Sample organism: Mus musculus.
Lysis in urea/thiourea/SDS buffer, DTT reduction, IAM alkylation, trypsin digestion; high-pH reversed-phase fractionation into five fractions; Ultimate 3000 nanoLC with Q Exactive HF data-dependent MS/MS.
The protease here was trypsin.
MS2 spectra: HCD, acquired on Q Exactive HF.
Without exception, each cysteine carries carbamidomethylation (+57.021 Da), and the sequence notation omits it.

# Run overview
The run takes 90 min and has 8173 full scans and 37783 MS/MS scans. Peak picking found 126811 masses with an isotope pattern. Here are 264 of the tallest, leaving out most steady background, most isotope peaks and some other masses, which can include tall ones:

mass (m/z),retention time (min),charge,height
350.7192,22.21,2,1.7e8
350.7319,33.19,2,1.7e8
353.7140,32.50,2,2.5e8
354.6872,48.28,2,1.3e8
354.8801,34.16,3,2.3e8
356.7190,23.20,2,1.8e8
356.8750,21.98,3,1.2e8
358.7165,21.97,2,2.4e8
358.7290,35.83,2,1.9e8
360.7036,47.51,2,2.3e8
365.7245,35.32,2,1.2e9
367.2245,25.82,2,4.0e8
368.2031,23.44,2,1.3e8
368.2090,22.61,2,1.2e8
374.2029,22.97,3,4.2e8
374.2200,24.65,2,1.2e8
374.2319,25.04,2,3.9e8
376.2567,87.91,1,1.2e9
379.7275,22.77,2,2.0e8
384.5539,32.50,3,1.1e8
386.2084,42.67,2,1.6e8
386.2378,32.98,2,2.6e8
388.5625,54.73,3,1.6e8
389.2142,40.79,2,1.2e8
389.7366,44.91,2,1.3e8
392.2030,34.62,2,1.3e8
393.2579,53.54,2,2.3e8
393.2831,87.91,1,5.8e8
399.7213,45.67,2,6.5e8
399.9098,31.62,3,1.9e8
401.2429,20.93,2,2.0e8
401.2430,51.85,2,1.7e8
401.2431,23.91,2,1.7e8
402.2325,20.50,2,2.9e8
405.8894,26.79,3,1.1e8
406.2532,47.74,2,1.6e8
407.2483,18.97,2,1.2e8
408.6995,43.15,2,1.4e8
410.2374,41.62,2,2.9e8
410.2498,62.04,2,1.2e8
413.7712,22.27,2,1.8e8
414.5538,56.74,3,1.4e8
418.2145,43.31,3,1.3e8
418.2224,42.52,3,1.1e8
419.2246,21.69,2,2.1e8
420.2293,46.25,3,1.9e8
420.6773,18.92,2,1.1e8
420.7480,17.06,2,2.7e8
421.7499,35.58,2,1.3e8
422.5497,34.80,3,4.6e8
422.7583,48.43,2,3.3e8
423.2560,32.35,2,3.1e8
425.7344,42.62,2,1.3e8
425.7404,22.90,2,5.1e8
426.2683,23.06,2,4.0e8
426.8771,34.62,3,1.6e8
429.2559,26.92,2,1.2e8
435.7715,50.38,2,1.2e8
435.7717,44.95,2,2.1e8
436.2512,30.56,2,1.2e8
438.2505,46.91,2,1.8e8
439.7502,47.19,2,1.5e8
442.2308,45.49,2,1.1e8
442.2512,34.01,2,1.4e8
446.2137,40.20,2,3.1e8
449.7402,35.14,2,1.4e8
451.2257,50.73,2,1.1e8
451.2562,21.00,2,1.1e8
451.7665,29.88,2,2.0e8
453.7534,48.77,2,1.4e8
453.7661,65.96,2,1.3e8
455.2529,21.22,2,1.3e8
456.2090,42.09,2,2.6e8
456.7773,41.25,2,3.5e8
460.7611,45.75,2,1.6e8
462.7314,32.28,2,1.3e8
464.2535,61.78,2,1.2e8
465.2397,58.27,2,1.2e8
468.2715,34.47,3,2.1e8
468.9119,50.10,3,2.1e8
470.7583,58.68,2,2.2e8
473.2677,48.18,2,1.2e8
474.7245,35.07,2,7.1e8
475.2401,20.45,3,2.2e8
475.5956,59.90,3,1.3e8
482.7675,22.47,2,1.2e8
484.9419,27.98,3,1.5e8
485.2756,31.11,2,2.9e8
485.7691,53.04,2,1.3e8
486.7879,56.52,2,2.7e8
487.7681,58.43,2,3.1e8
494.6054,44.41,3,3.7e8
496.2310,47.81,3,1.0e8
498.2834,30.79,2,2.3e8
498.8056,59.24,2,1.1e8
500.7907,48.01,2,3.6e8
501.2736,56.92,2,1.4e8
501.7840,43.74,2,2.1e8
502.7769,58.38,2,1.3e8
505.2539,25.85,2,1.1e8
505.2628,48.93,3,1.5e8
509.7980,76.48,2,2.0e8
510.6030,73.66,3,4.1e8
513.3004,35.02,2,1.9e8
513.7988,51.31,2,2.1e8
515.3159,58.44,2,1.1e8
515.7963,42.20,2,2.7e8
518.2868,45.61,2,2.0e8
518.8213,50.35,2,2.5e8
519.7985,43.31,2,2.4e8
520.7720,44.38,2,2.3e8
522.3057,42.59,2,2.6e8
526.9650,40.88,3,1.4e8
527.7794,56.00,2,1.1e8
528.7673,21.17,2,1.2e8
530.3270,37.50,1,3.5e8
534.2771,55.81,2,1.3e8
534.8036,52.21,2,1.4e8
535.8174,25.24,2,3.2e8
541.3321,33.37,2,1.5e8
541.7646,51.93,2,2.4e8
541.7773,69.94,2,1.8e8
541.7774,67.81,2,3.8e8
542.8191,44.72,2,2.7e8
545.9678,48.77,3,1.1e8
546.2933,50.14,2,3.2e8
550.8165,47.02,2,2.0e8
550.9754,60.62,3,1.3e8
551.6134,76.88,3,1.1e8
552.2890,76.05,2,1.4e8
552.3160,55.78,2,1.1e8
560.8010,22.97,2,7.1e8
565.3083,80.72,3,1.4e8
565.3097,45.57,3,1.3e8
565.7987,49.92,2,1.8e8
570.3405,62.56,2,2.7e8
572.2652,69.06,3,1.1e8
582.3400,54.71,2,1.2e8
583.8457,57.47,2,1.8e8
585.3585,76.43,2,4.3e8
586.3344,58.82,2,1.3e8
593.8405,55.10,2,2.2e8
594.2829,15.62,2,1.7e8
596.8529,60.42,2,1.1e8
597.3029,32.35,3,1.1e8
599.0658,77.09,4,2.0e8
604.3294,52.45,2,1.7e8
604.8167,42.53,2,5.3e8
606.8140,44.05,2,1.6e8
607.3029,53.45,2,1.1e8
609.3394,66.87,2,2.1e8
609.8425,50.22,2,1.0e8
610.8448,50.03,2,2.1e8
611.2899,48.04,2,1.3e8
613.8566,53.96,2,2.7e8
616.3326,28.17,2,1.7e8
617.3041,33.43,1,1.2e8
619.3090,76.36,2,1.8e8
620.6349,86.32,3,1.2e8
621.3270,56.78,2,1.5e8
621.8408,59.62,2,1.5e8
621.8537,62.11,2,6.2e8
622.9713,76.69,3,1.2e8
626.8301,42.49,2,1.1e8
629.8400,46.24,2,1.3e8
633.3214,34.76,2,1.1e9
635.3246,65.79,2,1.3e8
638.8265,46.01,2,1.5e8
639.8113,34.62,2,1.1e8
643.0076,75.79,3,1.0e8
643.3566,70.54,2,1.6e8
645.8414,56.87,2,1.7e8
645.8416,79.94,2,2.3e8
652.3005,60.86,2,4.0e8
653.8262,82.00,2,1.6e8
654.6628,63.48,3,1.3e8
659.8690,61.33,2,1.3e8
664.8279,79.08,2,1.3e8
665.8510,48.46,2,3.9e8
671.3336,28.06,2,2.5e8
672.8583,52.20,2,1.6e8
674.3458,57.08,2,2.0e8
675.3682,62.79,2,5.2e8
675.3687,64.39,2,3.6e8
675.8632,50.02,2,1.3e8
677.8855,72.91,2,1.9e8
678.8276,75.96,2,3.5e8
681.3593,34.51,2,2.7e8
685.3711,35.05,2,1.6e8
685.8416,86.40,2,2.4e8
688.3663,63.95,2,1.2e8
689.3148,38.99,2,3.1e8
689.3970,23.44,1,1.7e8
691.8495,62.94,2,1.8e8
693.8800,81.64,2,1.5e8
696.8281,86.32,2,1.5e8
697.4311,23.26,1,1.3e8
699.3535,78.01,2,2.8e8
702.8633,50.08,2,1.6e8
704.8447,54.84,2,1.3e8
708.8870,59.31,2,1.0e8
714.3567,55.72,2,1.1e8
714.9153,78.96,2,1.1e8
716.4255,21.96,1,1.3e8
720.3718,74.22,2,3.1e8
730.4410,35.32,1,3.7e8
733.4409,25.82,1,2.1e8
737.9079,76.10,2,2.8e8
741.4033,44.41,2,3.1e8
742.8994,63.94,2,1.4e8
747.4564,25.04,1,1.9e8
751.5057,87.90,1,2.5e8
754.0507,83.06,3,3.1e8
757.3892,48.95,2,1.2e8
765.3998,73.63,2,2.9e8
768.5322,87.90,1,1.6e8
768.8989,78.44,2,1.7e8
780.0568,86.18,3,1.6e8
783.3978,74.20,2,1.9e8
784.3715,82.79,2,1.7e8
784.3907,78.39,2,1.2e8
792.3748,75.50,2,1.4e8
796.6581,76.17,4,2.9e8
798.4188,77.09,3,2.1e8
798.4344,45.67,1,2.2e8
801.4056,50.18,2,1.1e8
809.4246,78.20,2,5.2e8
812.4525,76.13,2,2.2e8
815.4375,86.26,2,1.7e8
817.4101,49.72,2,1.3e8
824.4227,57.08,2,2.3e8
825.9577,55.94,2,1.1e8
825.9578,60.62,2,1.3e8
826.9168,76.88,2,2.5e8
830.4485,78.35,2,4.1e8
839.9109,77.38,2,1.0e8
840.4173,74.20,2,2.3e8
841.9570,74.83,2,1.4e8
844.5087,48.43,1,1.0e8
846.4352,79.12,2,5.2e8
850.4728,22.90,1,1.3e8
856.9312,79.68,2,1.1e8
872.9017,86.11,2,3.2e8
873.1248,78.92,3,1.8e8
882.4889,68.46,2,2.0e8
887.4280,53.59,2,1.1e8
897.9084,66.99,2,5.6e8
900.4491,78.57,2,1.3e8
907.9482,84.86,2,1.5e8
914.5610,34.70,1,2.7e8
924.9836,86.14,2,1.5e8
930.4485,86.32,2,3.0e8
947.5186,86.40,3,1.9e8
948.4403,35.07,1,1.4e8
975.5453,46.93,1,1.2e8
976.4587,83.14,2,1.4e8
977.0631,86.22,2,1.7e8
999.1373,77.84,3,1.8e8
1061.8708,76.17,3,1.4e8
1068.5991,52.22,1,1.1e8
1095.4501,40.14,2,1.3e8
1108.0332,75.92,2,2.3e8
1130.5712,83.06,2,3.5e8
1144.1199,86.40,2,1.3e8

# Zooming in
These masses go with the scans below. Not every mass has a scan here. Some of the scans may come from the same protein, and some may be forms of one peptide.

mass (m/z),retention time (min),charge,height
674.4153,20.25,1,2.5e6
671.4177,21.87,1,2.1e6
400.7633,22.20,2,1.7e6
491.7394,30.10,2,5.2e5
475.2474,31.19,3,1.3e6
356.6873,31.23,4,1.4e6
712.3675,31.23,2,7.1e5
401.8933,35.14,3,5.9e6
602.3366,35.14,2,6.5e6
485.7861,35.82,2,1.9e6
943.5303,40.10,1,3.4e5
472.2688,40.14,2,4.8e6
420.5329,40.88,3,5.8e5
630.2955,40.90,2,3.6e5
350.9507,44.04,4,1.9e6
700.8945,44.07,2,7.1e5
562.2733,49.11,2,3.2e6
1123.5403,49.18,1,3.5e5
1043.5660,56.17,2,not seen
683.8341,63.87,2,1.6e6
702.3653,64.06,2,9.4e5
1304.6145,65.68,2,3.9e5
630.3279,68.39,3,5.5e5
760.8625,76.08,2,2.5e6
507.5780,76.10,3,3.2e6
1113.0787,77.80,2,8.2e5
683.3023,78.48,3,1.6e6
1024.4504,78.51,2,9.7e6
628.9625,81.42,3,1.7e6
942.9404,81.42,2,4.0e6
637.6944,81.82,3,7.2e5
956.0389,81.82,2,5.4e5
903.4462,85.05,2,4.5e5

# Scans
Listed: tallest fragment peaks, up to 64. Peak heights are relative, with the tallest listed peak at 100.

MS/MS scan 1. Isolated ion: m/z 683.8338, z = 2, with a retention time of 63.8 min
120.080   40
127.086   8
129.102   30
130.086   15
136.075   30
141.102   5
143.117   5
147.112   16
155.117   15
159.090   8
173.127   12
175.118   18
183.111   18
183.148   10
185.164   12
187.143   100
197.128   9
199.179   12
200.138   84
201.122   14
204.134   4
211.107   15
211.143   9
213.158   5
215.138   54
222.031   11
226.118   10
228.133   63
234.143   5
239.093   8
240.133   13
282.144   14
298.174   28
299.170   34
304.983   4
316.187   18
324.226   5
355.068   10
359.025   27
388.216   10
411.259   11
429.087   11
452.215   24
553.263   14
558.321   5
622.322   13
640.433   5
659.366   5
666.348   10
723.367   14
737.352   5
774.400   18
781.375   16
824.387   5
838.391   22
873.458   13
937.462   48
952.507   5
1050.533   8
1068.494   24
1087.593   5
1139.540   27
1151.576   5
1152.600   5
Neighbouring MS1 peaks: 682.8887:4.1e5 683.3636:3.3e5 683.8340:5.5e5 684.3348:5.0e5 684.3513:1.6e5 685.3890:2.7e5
Fragment ions: 129.102 y1-H2O | 130.086 y1-NH3 | 147.112 y1 | 200.138 a2 | 211.107 b2-NH3 | 228.133 b2 | 234.143 y2 | 282.144 b3-NH3 | 299.170 b3 | 452.215 y4 | 553.263 y5 | 666.348 y6 | 781.375 y7 | 937.462 y9 | 1068.494 y10 | 1139.540 y11
Top hit: NLAMGVN(deam)LTSMSK 99%

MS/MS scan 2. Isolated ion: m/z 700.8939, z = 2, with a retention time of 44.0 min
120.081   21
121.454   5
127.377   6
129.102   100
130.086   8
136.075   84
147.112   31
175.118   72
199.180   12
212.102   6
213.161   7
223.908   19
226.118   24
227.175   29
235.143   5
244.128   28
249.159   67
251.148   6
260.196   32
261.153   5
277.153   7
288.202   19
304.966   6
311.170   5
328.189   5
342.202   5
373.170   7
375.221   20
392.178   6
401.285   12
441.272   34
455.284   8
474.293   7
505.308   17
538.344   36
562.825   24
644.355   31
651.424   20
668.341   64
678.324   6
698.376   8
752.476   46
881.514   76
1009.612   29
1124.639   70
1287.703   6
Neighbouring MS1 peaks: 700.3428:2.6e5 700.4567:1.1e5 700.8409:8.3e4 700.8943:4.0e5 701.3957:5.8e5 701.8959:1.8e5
Fragment ions: 136.075 Y immonium | 175.118 y1 | 199.180 int LL-CO | 227.175 int LL | 244.128 int DK | 249.159 a2 | 251.148 int LH | 277.153 b2 | 288.202 y2 | 373.170 int DKE | 392.178 b3 | 401.285 y3 | 505.308 y8(2+) | 538.344 y4 | 562.825 y9(2+) | 644.355 y10(2+) | 651.424 y5 | 752.476 y6 | 881.514 y7 | 1009.612 y8 | 1124.639 y9 | 1287.703 y10
Top hit: IYDKETLHLLR 99%

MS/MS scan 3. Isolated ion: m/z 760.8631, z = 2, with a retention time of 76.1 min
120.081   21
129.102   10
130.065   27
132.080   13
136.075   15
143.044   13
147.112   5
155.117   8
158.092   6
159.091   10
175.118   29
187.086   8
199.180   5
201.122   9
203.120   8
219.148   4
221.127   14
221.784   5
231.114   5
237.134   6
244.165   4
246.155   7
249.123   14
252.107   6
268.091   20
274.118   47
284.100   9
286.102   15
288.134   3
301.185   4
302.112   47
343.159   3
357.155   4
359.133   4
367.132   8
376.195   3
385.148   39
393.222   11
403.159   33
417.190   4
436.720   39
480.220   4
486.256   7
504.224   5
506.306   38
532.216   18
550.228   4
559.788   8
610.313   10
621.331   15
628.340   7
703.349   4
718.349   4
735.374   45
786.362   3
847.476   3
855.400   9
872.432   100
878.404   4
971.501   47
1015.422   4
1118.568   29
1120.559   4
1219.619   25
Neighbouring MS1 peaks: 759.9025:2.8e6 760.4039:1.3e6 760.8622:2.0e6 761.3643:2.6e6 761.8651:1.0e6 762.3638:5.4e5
Fragment ions: 120.081 F immonium | 158.092 y1-NH3 | 159.091 W immonium | 175.118 y1 | 221.127 int TF-CO | 231.114 int TF-H2O | 237.134 int VH | 246.155 y2 | 249.123 int TF | 252.107 int HN | 274.118 a2 | 284.100 b2-H2O | 288.134 int WT | 302.112 b2 | 343.159 int NDI | 367.132 int HND | 376.195 y3-NH3 | 385.148 b3-H2O | 393.222 y3 | 403.159 b3 | 436.720 y7(2+) | 480.220 int HNDI | 486.256 y8(2+) | 506.306 y4 | 532.216 b4-H2O | 550.228 b4 | 559.788 y9(2+) | 610.313 y10(2+) | 621.331 y5 | 703.349 y11(2+) | 718.349 y6-NH3 | 735.374 y6 | 855.400 y7-NH3 | 872.432 y7 | 971.501 y8 | 1015.422 b8 | 1118.568 y9 | 1219.619 y10
Top hit: DWTFVHNDIFAR 99%

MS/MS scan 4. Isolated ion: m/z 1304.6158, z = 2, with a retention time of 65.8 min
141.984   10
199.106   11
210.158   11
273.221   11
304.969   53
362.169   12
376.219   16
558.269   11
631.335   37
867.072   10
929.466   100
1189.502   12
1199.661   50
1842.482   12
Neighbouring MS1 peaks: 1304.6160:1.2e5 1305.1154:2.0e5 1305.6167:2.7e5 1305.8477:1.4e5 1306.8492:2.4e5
Fragment ions: 199.106 b2 | 362.169 b3 | 376.219 y4 | 631.335 y7 | 929.466 y10
Top hit: TPYTPNNQYQMLLDPSNPSAGTAK 60% or another sequence or form 40%

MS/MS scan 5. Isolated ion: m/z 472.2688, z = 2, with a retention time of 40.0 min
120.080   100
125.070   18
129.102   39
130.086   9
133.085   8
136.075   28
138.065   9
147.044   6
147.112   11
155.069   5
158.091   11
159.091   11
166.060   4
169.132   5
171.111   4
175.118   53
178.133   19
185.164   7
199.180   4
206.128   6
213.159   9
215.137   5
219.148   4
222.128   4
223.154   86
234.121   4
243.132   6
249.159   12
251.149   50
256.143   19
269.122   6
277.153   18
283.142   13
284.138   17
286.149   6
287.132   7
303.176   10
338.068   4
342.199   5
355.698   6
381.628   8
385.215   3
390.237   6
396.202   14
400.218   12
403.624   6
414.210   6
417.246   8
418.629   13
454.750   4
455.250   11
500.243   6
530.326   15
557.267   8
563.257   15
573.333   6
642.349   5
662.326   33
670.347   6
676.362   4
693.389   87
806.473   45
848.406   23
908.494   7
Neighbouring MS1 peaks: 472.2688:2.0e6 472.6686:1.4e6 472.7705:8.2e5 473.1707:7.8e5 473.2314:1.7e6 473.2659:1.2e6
Fragment ions: 136.075 Y immonium | 158.091 y1-NH3 | 175.118 y1 | 215.137 int LE-CO | 223.154 a2 | 243.132 int LE | 249.159 int LY-CO | 251.149 b2 | 277.153 int LY | 286.149 y2-H2O | 287.132 y2-NH3 | 385.215 b6(2+) | 390.237 int LYI | 396.202 b3-H2O | 400.218 y3-NH3 | 414.210 b3 | 417.246 y3 | 530.326 y4 | 676.362 y5-NH3 | 693.389 y5 | 806.473 y6
Top hit: HLYILER 99%

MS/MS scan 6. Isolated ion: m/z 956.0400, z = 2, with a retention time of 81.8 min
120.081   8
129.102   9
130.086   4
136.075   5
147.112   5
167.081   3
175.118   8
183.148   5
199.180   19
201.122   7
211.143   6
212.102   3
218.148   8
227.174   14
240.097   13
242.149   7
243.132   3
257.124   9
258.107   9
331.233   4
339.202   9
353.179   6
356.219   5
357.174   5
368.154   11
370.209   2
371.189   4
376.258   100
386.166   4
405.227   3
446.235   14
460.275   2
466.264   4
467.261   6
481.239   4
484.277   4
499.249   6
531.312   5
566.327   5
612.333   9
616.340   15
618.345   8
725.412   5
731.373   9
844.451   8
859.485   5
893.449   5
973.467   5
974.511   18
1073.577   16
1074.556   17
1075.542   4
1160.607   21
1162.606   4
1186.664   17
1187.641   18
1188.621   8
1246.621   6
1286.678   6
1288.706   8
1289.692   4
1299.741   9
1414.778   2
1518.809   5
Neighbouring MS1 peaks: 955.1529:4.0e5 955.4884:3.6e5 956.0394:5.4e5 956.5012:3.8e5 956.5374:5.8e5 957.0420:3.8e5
Fragment ions: 129.102 y1-H2O | 130.086 y1-NH3 | 147.112 y1 | 199.180 a2 | 201.122 y2-NH3 | 218.148 y2 | 227.174 b2 | 331.233 y3 | 353.179 int IEQ-H2O | 356.219 b3 | 357.174 int DQL | 368.154 int EQQ-H2O | 370.209 int QQL | 371.189 int IEQ | 386.166 int EQQ | 460.275 y4 | 466.264 b4-H2O | 484.277 b4 | 499.249 int IEQQ | 531.312 y5 | 612.333 b5 | 618.345 y6 | 725.412 b6 | 859.485 y8 | 974.511 y9 | 1073.577 y10 | 1186.664 y11 | 1299.741 y12
Top hit: IIEQQLLVDQLSAELAK 99%

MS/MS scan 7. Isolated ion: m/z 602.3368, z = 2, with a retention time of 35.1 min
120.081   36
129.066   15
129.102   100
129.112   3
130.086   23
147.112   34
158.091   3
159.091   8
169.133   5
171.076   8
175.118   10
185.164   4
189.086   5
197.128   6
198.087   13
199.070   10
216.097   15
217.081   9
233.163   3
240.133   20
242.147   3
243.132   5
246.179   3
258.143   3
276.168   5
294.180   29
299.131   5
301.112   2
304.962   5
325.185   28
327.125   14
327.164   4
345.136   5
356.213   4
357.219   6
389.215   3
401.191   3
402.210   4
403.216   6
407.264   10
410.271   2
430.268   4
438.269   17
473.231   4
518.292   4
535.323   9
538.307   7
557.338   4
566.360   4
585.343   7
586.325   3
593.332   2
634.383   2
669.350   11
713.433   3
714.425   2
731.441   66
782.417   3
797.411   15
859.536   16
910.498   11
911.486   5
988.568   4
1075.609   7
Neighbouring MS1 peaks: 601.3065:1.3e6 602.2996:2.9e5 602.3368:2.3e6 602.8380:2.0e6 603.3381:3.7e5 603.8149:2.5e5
Fragment ions: 120.081 F immonium | 129.066 b2 | 129.102 y1-H2O | 130.086 y1-NH3 | 147.112 y1 | 169.133 int PV-CO | 189.086 int SE-CO | 197.128 int PV | 198.087 b3-H2O | 199.070 int SE-H2O | 216.097 b3 | 217.081 int SE | 240.133 int EK-H2O | 242.147 int QL | 258.143 int EK | 276.168 y2-H2O | 294.180 y2 | 325.185 int PVQ | 327.125 b4-H2O | 345.136 b4 | 389.215 int QLF | 407.264 y3 | 430.268 y7(2+) | 438.269 int PVQL | 473.231 b5 | 518.292 y4-NH3 | 535.323 y4 | 538.307 y9(2+) | 593.332 p-H2O(2+) | 634.383 y5 | 669.350 b7 | 714.425 y6-NH3 | 731.441 y6 | 797.411 b8 | 859.536 y7 | 910.498 b9 | 988.568 y8 | 1075.609 y9
Top hit: GASEKPVQLFK 99%

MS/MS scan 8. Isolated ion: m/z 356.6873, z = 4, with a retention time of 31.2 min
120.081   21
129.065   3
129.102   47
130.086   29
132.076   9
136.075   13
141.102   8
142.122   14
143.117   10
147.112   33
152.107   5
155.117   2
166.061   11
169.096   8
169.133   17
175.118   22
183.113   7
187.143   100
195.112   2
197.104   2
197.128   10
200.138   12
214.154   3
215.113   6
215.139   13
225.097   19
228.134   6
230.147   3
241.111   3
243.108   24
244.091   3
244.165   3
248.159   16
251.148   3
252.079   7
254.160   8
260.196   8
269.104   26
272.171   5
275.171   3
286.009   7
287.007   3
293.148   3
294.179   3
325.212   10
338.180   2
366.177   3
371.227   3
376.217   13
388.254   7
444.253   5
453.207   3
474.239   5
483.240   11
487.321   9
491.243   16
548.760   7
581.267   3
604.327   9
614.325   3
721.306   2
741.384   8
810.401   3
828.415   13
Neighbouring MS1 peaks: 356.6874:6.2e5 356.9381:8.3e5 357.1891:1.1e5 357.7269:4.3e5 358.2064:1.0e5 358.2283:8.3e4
Fragment ions: 129.065 int GA | 129.102 y1-H2O | 130.086 y1-NH3 | 147.112 y1 | 187.143 a2 | 197.104 int HS-CO | 197.128 b2-H2O | 215.139 b2 | 225.097 int HS | 230.147 y2-H2O | 241.111 int MH-CO | 244.091 int N(deam)GA | 248.159 y2 | 251.148 int HI | 269.104 int MH | 338.180 int SHI | 366.177 y10(3+) | 376.217 y4 | 453.207 int SHIN(deam) | 474.239 y9-H2O(2+) | 483.240 y9(2+) | 491.243 y5 | 548.760 y10(2+) | 604.327 y6 | 741.384 y7 | 810.401 y8-H2O | 828.415 y8
Top hit: LTIMHSHIN(deam)GATK 99%

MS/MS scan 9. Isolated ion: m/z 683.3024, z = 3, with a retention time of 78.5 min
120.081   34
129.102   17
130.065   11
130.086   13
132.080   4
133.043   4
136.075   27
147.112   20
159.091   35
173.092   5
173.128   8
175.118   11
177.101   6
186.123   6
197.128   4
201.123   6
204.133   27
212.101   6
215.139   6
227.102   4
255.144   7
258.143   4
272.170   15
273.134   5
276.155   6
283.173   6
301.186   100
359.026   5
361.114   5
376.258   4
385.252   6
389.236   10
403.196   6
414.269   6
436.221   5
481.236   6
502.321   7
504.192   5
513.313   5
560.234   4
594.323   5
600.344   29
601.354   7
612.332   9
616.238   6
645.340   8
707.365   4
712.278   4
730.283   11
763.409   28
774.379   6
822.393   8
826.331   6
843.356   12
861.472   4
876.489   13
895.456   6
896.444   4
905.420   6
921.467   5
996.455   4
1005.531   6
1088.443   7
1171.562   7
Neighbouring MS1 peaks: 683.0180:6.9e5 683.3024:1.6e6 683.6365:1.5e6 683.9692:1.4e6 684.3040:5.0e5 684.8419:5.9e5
Fragment ions: 129.102 y1-H2O | 130.086 y1-NH3 | 133.043 C(cam) immonium | 147.112 y1 | 159.091 W immonium | 186.123 y2-H2O | 204.133 y2 | 212.101 b2 | 283.173 y3-H2O | 301.186 y3 | 361.114 int ECA | 414.269 y4 | 616.238 b6 | 645.340 y6 | 712.278 b7-H2O | 730.283 b7 | 774.379 y7 | 826.331 b8-NH3 | 843.356 b8 | 1088.443 b10
Top hit: NPDGTMNLMNWECAIPGK 99%
Further peaks fit a co-eluting peptide: LPNSSLPEGFELYSQLPR, charge 3, m/z 683.02; its peaks: 175.118 y1 | 272.170 y2 | 385.252 y3 | 513.313 y4 | 600.344 y5 | 612.332 b6 | 763.409 y6 | 876.489 y7 | 1005.531 y8 | 1171.562 b11

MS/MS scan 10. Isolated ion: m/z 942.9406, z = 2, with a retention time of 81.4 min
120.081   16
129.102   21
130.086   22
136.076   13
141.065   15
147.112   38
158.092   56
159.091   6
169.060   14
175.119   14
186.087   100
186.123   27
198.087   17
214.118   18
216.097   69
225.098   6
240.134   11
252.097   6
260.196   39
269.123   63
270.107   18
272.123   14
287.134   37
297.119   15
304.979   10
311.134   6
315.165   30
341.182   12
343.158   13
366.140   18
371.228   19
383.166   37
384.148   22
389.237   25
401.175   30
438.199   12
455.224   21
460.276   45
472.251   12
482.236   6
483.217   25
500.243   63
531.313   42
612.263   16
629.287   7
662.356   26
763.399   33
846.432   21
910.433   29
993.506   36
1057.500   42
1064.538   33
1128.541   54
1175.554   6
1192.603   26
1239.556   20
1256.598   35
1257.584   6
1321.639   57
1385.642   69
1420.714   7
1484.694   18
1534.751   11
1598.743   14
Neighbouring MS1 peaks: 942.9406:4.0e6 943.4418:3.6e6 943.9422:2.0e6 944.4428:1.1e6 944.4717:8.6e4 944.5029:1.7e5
Fragment ions: 120.081 F immonium | 129.102 y1-H2O | 130.086 y1-NH3 | 147.112 y1 | 158.092 a2 | 169.060 b2-NH3 | 186.087 b2 | 186.123 int NV-CO | 198.087 int TN-H2O | 214.118 int NV | 216.097 int TN | 260.196 y2 | 269.123 b3-H2O | 270.107 b3-NH3 | 272.123 int AAE | 287.134 b3 | 315.165 int TNV | 343.158 int NVE | 371.228 y3-H2O | 383.166 b4-H2O | 384.148 b4-NH3 | 389.237 y3 | 401.175 b4 | 460.276 y4 | 472.251 a5 | 482.236 b5-H2O | 483.217 b5-NH3 | 500.243 b5 | 531.313 y5 | 612.263 b6-NH3 | 629.287 b6 | 662.356 y6 | 763.399 y7 | 846.432 y8-CH4SO | 910.433 y8 | 993.506 y9-CH4SO | 1057.500 y9 | 1064.538 y10-CH4SO | 1128.541 y10 | 1192.603 y11-CH4SO | 1239.556 y11-NH3 | 1256.598 y11 | 1321.639 y12-CH4SO | 1385.642 y12 | 1420.714 y13-CH4SO | 1484.694 y13 | 1534.751 y14-CH4SO | 1598.743 y14
Top hit: NATNVEQAFM(ox)TMAAEIK 98%

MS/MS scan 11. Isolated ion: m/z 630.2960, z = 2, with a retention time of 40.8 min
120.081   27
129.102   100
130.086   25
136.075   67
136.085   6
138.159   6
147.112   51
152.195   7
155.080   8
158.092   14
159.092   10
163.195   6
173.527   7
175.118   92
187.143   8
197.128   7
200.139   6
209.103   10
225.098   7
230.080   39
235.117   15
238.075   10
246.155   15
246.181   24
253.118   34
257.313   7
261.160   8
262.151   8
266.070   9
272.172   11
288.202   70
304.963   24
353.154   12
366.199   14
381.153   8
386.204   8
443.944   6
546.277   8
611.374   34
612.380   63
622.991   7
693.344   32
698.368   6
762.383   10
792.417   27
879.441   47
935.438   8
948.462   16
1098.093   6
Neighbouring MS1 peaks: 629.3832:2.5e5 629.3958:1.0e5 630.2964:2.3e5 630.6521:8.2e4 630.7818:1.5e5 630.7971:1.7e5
Fragment ions: 120.081 F immonium | 158.092 y1-NH3 | 159.092 W immonium | 175.118 y1 | 353.154 a4 | 381.153 b4 | 546.277 y4 | 693.344 y5 | 792.417 y6 | 879.441 y7
Top hit: GDAHSVFWQGR 99%

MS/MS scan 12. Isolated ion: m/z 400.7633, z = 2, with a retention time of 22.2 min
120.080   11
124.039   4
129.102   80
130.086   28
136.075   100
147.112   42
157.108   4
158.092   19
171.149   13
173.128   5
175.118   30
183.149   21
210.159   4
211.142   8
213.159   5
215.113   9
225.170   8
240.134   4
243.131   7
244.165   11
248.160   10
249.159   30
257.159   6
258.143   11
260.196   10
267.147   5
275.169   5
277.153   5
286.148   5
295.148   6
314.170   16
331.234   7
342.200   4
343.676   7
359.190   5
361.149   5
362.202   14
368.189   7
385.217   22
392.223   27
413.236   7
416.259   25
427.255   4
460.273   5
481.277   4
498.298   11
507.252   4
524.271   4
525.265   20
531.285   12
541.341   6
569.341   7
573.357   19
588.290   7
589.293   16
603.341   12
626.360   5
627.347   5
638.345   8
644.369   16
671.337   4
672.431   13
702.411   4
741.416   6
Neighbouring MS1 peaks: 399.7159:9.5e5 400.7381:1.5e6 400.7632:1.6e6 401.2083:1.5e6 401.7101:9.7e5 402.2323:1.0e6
Fragment ions: 129.102 y1-H2O | 130.086 y1-NH3 | 147.112 y1 | 210.159 b2-H2O | 211.142 b2-NH3 | 260.196 y2 | 331.234 y3 | 460.273 y4 | 541.341 b5 | 573.357 y5 | 672.431 y6
Top hit: KVLEALK 99%

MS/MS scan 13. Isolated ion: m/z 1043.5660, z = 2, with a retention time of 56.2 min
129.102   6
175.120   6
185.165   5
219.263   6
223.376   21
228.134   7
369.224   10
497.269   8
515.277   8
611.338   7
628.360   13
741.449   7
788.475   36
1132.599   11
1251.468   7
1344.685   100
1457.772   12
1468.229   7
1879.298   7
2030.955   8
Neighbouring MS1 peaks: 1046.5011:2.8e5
Fragment ions: 175.120 y1 | 228.134 int LN | 369.224 y3 | 497.269 b5-H2O | 515.277 b5 | 611.338 b6-NH3 | 628.360 b6 | 741.449 b7 | 788.475 y7 | 1132.599 y11 | 1344.685 y13 | 1457.772 y14
Top hit: LSSLNIIPDSGAEPPPKPPR picked at isotope +1 90%

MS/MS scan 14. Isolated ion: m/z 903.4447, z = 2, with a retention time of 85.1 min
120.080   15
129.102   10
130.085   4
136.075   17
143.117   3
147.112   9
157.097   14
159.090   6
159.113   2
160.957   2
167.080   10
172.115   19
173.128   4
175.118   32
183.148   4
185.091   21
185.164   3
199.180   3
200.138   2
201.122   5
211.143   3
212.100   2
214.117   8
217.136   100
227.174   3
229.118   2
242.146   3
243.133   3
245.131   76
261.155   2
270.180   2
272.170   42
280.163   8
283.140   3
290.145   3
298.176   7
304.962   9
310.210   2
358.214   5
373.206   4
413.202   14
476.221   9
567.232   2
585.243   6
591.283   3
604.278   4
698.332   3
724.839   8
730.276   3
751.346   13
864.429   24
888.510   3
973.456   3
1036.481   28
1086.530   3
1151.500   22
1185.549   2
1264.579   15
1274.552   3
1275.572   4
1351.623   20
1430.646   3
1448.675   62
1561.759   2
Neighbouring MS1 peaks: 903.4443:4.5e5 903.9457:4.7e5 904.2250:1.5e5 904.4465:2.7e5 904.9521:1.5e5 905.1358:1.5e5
Fragment ions: 120.080 F immonium | 157.097 int PS-CO | 159.090 W immonium | 167.080 int PS-H2O | 173.128 int SL-CO | 175.118 y1 | 183.148 int IP-CO | 185.091 int PS | 199.180 int II-CO | 201.122 int SL | 211.143 int IP | 217.136 a2 | 227.174 int II | 229.118 int LD | 245.131 b2 | 280.163 int IPS-H2O | 290.145 y2 | 298.176 int IPS | 358.214 b3 | 413.202 int PSLD | 476.221 y3 | 604.278 y4 | 724.839 y12(2+) | 751.346 y5 | 864.429 y6 | 1036.481 y8 | 1151.500 y9 | 1264.579 y10 | 1351.623 y11 | 1448.675 y12 | 1561.759 y13
Top hit: MIIPSLDGDLFQWDR 99%

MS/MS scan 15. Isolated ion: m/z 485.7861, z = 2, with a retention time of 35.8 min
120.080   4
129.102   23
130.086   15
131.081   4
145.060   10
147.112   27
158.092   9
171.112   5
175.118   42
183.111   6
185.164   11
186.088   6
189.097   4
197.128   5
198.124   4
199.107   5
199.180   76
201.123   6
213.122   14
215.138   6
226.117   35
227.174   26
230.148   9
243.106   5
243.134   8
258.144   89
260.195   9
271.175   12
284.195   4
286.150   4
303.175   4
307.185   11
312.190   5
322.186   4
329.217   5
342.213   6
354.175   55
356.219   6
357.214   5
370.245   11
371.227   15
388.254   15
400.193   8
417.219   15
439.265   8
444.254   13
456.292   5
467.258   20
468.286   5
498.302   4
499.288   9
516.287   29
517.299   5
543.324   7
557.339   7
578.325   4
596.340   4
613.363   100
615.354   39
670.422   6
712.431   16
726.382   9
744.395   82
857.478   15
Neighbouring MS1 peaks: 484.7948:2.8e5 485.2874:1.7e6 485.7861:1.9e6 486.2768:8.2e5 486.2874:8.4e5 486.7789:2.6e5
Fragment ions: 158.092 y1-NH3 | 175.118 y1 | 199.180 a2 | 227.174 b2 | 286.150 y2-NH3 | 303.175 y2 | 356.219 b3 | 400.193 y3-NH3 | 417.219 y3 | 516.287 y4 | 615.354 y5 | 726.382 y6-H2O | 744.395 y6 | 857.478 y7
Top hit: LLEVVNQR 99%

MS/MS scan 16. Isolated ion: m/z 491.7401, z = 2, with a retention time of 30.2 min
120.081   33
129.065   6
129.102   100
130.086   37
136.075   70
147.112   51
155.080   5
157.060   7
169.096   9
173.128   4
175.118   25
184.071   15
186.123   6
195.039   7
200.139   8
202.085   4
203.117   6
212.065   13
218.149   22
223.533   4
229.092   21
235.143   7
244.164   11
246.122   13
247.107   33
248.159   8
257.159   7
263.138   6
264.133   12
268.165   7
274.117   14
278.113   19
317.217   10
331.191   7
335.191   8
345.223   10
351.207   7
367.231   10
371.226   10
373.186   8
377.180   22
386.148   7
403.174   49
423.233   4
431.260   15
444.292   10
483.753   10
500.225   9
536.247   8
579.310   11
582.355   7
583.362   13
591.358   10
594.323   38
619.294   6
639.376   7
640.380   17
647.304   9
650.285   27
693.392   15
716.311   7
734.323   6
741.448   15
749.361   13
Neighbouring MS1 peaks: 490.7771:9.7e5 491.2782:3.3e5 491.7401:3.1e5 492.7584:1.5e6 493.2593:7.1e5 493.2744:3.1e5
Fragment ions: 120.081 F immonium | 129.102 y1-H2O | 130.086 y1-NH3 | 147.112 y1 | 248.159 y2 | 335.191 y3 | 386.148 b3-NH3 | 403.174 b3 | 500.225 b4 | 579.310 y5 | 716.311 b6-H2O | 734.323 b6
Top hit: RMDPFSTK picked at isotope +1 90%

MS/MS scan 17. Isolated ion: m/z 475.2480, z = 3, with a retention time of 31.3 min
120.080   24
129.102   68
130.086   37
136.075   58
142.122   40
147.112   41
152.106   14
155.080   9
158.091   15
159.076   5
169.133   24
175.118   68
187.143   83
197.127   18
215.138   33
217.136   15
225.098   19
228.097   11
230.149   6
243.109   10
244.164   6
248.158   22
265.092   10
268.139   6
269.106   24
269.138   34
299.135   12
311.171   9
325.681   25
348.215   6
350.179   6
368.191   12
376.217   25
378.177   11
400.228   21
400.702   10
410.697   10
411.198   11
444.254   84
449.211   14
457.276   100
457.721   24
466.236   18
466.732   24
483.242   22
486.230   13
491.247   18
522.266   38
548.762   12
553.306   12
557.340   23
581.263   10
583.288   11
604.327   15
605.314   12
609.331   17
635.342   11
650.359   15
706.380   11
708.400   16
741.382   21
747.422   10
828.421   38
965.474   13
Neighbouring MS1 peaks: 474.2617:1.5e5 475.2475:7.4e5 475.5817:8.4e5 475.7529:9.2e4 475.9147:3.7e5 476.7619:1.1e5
Same neutral mass as scan 8, in a different charge state and at about the same time. Recurring here: scan 8's y2, y4, y5, y6, y7, y8, y9(2+) and y10(2+).
Fragment ions: 129.102 y1-H2O | 130.086 y1-NH3 | 147.112 y1 | 187.143 a2 | 197.127 b2-H2O | 215.138 b2 | 230.149 y2-H2O | 248.158 y2 | 376.217 y4 | 483.242 y9(2+) | 491.247 y5 | 548.762 y10(2+) | 604.327 y6 | 741.382 y7 | 828.421 y8 | 965.474 y9
Top hit: LTIMHSHIN(deam)GATK 99%

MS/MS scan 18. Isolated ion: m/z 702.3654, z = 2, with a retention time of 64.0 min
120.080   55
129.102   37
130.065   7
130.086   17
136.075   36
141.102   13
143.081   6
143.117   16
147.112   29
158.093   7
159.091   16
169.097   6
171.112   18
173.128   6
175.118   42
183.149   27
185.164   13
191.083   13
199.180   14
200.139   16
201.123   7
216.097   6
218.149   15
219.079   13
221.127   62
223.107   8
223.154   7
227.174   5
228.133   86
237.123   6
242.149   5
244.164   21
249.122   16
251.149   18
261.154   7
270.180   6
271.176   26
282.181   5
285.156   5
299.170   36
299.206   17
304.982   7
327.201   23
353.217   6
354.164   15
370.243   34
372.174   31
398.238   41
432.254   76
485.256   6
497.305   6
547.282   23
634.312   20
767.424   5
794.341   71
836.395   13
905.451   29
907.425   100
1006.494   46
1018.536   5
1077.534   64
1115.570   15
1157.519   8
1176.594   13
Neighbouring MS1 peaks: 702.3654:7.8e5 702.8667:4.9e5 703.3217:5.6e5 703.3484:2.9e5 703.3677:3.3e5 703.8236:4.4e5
Fragment ions: 143.117 int GL-CO | 158.093 y1-NH3 | 171.112 int GL | 173.128 int SI-CO | 175.118 y1 | 200.139 a3 | 201.123 int SI | 228.133 b3 | 270.180 int GLV | 271.176 y2-NH3 | 299.206 a4 | 327.201 b4 | 370.243 a5 | 398.238 b5 | 432.254 y4 | 497.305 b6 | 547.282 y5 | 634.312 y6 | 794.341 y7 | 907.425 y8 | 1006.494 y9 | 1077.534 y10 | 1176.594 y11
Top hit: GGLVAVLCSN(deam)GSIR 99%

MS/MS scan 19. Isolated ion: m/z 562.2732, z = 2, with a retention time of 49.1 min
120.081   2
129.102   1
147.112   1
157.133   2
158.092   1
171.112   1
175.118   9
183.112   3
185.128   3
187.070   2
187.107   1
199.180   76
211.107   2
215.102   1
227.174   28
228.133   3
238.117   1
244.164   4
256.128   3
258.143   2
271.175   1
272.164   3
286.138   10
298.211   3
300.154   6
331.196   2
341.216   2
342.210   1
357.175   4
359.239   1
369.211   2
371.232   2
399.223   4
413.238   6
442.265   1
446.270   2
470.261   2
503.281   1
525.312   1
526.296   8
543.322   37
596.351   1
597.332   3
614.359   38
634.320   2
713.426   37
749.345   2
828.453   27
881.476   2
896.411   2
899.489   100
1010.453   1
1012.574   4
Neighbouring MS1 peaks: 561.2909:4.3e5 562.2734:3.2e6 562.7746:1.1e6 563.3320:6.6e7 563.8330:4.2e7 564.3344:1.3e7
Fragment ions: 120.081 F immonium | 129.102 y1-H2O | 147.112 y1 | 211.107 b2-NH3 | 228.133 b2 | 244.164 y2 | 331.196 y3 | 503.281 y5 | 634.320 y6 | 749.345 y7 | 896.411 y8 | 1010.453 y9
Top hit: LNFDMTASPK 90%

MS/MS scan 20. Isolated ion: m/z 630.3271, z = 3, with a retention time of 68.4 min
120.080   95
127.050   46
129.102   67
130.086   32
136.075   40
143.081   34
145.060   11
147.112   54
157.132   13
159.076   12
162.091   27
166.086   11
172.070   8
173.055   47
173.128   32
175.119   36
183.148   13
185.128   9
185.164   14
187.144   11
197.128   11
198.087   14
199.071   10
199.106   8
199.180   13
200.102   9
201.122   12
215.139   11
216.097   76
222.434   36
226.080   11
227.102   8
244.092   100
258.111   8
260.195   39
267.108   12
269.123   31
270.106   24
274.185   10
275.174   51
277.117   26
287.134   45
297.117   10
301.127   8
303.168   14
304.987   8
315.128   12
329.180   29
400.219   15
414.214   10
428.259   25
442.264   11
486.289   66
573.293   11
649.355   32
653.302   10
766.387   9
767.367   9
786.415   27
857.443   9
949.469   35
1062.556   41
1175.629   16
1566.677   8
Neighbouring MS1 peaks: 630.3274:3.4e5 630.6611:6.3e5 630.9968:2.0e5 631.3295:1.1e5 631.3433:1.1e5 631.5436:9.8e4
Fragment ions: 129.102 y1-H2O | 130.086 y1-NH3 | 136.075 Y immonium | 143.081 int AA | 145.060 a2 | 147.112 y1 | 159.076 int AS | 173.055 b2 | 199.106 int PE-CO | 216.097 a3 | 226.080 b3-H2O | 227.102 int PE | 244.092 b3 | 260.195 y2 | 287.134 a4 | 297.117 b4-H2O | 301.127 int YH | 315.128 b4 | 329.180 int SQL | 400.219 int ASQL | 414.214 int LYH | 442.264 int SQLI | 486.289 y4 | 649.355 y5 | 786.415 y6 | 949.469 y7 | 1062.556 y8 | 1175.629 y9
Top hit: GDAAASQLILYHYPELK 99%

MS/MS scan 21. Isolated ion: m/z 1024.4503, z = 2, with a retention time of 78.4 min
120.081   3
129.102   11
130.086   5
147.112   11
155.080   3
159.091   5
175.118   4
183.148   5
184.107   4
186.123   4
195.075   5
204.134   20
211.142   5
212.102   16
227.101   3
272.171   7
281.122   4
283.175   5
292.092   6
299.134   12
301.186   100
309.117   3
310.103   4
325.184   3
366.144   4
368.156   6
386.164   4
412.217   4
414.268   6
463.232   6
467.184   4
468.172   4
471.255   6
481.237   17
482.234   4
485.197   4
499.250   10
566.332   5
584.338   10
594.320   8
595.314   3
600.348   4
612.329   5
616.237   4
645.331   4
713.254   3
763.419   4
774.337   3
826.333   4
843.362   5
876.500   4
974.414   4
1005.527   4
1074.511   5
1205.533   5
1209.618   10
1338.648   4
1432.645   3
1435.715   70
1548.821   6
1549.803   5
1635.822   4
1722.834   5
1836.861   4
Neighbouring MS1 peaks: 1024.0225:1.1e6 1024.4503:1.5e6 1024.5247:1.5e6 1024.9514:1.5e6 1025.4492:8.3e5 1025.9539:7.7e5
Same neutral mass as scan 9, in a different charge state and at about the same time. Recurring here: that scan's b2, b6, b8, y1, y2, y3, y4 and y6.
Fragment ions: 129.102 y1-H2O | 130.086 y1-NH3 | 147.112 y1 | 155.080 int PG | 159.091 W immonium | 183.148 int IP-CO | 184.107 a2 | 186.123 y2-H2O | 195.075 b2-NH3 | 204.134 y2 | 211.142 int IP | 212.102 b2 | 283.175 y3-H2O | 299.134 a3 | 301.186 y3 | 309.117 b3-H2O | 310.103 b3-NH3 | 414.268 y4 | 467.184 b5-H2O | 468.172 b5-NH3 | 485.197 b5 | 616.237 b6 | 645.331 y6 | 713.254 b7-NH3 | 826.333 b8-NH3 | 843.362 b8 | 1205.533 y10
Top hit: NPDGTMNLMNWECAIPGK 99%

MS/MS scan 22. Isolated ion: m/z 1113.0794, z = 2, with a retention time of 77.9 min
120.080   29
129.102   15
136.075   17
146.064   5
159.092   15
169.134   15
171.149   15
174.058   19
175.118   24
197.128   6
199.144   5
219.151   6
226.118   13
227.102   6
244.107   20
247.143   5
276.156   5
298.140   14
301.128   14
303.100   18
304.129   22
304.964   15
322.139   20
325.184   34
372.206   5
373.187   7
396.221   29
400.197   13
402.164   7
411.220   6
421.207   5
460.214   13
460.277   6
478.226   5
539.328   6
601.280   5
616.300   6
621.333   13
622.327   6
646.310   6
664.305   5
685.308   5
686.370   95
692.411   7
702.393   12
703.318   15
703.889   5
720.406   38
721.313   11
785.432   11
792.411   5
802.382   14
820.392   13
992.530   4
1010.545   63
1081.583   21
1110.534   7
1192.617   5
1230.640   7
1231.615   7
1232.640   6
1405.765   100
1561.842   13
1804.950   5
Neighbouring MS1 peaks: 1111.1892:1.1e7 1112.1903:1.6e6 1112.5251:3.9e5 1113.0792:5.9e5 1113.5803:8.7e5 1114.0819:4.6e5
Fragment ions: 120.080 F immonium | 129.102 y1-H2O | 159.092 W immonium | 169.134 int VP-CO | 197.128 int VP | 226.118 int PQ | 227.102 int PE | 244.107 int GW | 247.143 int FV | 276.156 y2 | 298.140 int PEA | 301.128 int GWG | 304.129 b3-H2O | 322.139 b3 | 325.184 int PVQ | 372.206 y3-NH3 | 396.221 int PVQA | 400.197 int VGWG | 411.220 int PEAI | 421.207 b4 | 460.214 b5-H2O | 460.277 y4 | 478.226 b5 | 621.333 int PVQAPQ | 664.305 b6 | 686.370 y6 | 703.318 b7-H2O | 785.432 y7 | 802.382 b8-H2O | 820.392 b8 | 992.530 y9-H2O | 1010.545 y9 | 1081.583 y10 | 1192.617 y11-NH3 | 1405.765 y13 | 1561.842 y15 | 1804.950 y17
Top hit: SSFVGWGVPVQAPQVPEAIEK 99%

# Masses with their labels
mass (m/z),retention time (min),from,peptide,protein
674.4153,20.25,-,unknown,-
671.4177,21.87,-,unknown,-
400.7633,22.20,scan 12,KVLEALK,Pcna (or a close relative)
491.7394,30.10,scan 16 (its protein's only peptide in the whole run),RMDPFSTK picked at isotope +1,Eif2ak3 (rests on one peptide)
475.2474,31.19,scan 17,LTIMHSHIN(deam)GATK,Trim25
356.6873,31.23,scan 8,LTIMHSHIN(deam)GATK,Trim25
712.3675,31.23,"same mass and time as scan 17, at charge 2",LTIMHSHIN(deam)GATK,Trim25
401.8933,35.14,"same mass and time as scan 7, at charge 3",GASEKPVQLFK,Wdr89
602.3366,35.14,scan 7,GASEKPVQLFK,Wdr89
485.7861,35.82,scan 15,LLEVVNQR,Mical1
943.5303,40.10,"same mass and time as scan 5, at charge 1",HLYILER,Mical1
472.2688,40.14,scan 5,HLYILER,Mical1
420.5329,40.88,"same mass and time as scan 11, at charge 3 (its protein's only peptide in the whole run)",GDAHSVFWQGR,Vav3 (rests on one peptide)
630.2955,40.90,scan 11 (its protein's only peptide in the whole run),GDAHSVFWQGR,Vav3 (rests on one peptide)
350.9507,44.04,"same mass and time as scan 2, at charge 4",IYDKETLHLLR,Wdr89
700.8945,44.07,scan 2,IYDKETLHLLR,Wdr89
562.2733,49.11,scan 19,LNFDMTASPK,Zmynd8
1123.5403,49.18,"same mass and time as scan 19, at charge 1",LNFDMTASPK,Zmynd8
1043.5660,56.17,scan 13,LSSLNIIPDSGAEPPPKPPR picked at isotope +1,Mical1
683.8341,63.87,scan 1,NLAMGVN(deam)LTSMSK,Pcna
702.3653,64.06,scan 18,GGLVAVLCSN(deam)GSIR,Wdr89
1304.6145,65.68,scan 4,TPYTPNNQYQMLLDPSNPSAGTAK (uncertain),"Zmynd8, if the peptide is right"
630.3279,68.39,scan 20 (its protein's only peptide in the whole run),GDAAASQLILYHYPELK,Atpaf1 (rests on one peptide)
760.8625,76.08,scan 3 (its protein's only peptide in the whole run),DWTFVHNDIFAR,Slx9 (rests on one peptide)
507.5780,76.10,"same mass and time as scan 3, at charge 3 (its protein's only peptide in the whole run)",DWTFVHNDIFAR,Slx9 (rests on one peptide)
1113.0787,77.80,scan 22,SSFVGWGVPVQAPQVPEAIEK,Mical1
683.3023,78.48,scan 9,NPDGTMNLMNWECAIPGK,Ube2i
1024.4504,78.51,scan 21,NPDGTMNLMNWECAIPGK,Ube2i
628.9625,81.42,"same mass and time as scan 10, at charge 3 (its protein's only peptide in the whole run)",NATNVEQAFM(ox)TMAAEIK,Rab1b (rests on one peptide)
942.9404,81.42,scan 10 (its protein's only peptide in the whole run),NATNVEQAFM(ox)TMAAEIK,Rab1b (rests on one peptide)
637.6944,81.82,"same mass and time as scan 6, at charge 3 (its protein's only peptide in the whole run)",IIEQQLLVDQLSAELAK,Kif27 (rests on one peptide)
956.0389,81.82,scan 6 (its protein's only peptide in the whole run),IIEQQLLVDQLSAELAK,Kif27 (rests on one peptide)
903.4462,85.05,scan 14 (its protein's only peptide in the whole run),MIIPSLDGDLFQWDR,Eif2ak3 (rests on one peptide)

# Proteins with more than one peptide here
- Scans 1 and 12: 2 peptides of Proliferating cell nuclear antigen (Pcna, P17918). These scans cover residues 14-20 and 65-77 of its 261 residues. 1 of the peptides could also come from a close relative.
- Scans 2, 7 and 18: 3 peptides of WD repeat-containing protein 89 (Wdr89, Q9D0R9). These scans cover residues 40-64 and 101-111 of its 386 residues.
- Scans 5, 13, 15 and 22: 4 peptides of [F-actin]-monooxygenase MICAL1 (Mical1, Q8VDP3). These scans cover residues 689-695, 800-819, 831-851 and 1024-1031 of its 1048 residues.
- Scans 14 and 16: 2 peptides of Eukaryotic translation initiation factor 2-alpha kinase 3 (Eif2ak3, Q9Z2B5). These scans cover residues 148-162 and 695-702 of its 1114 residues.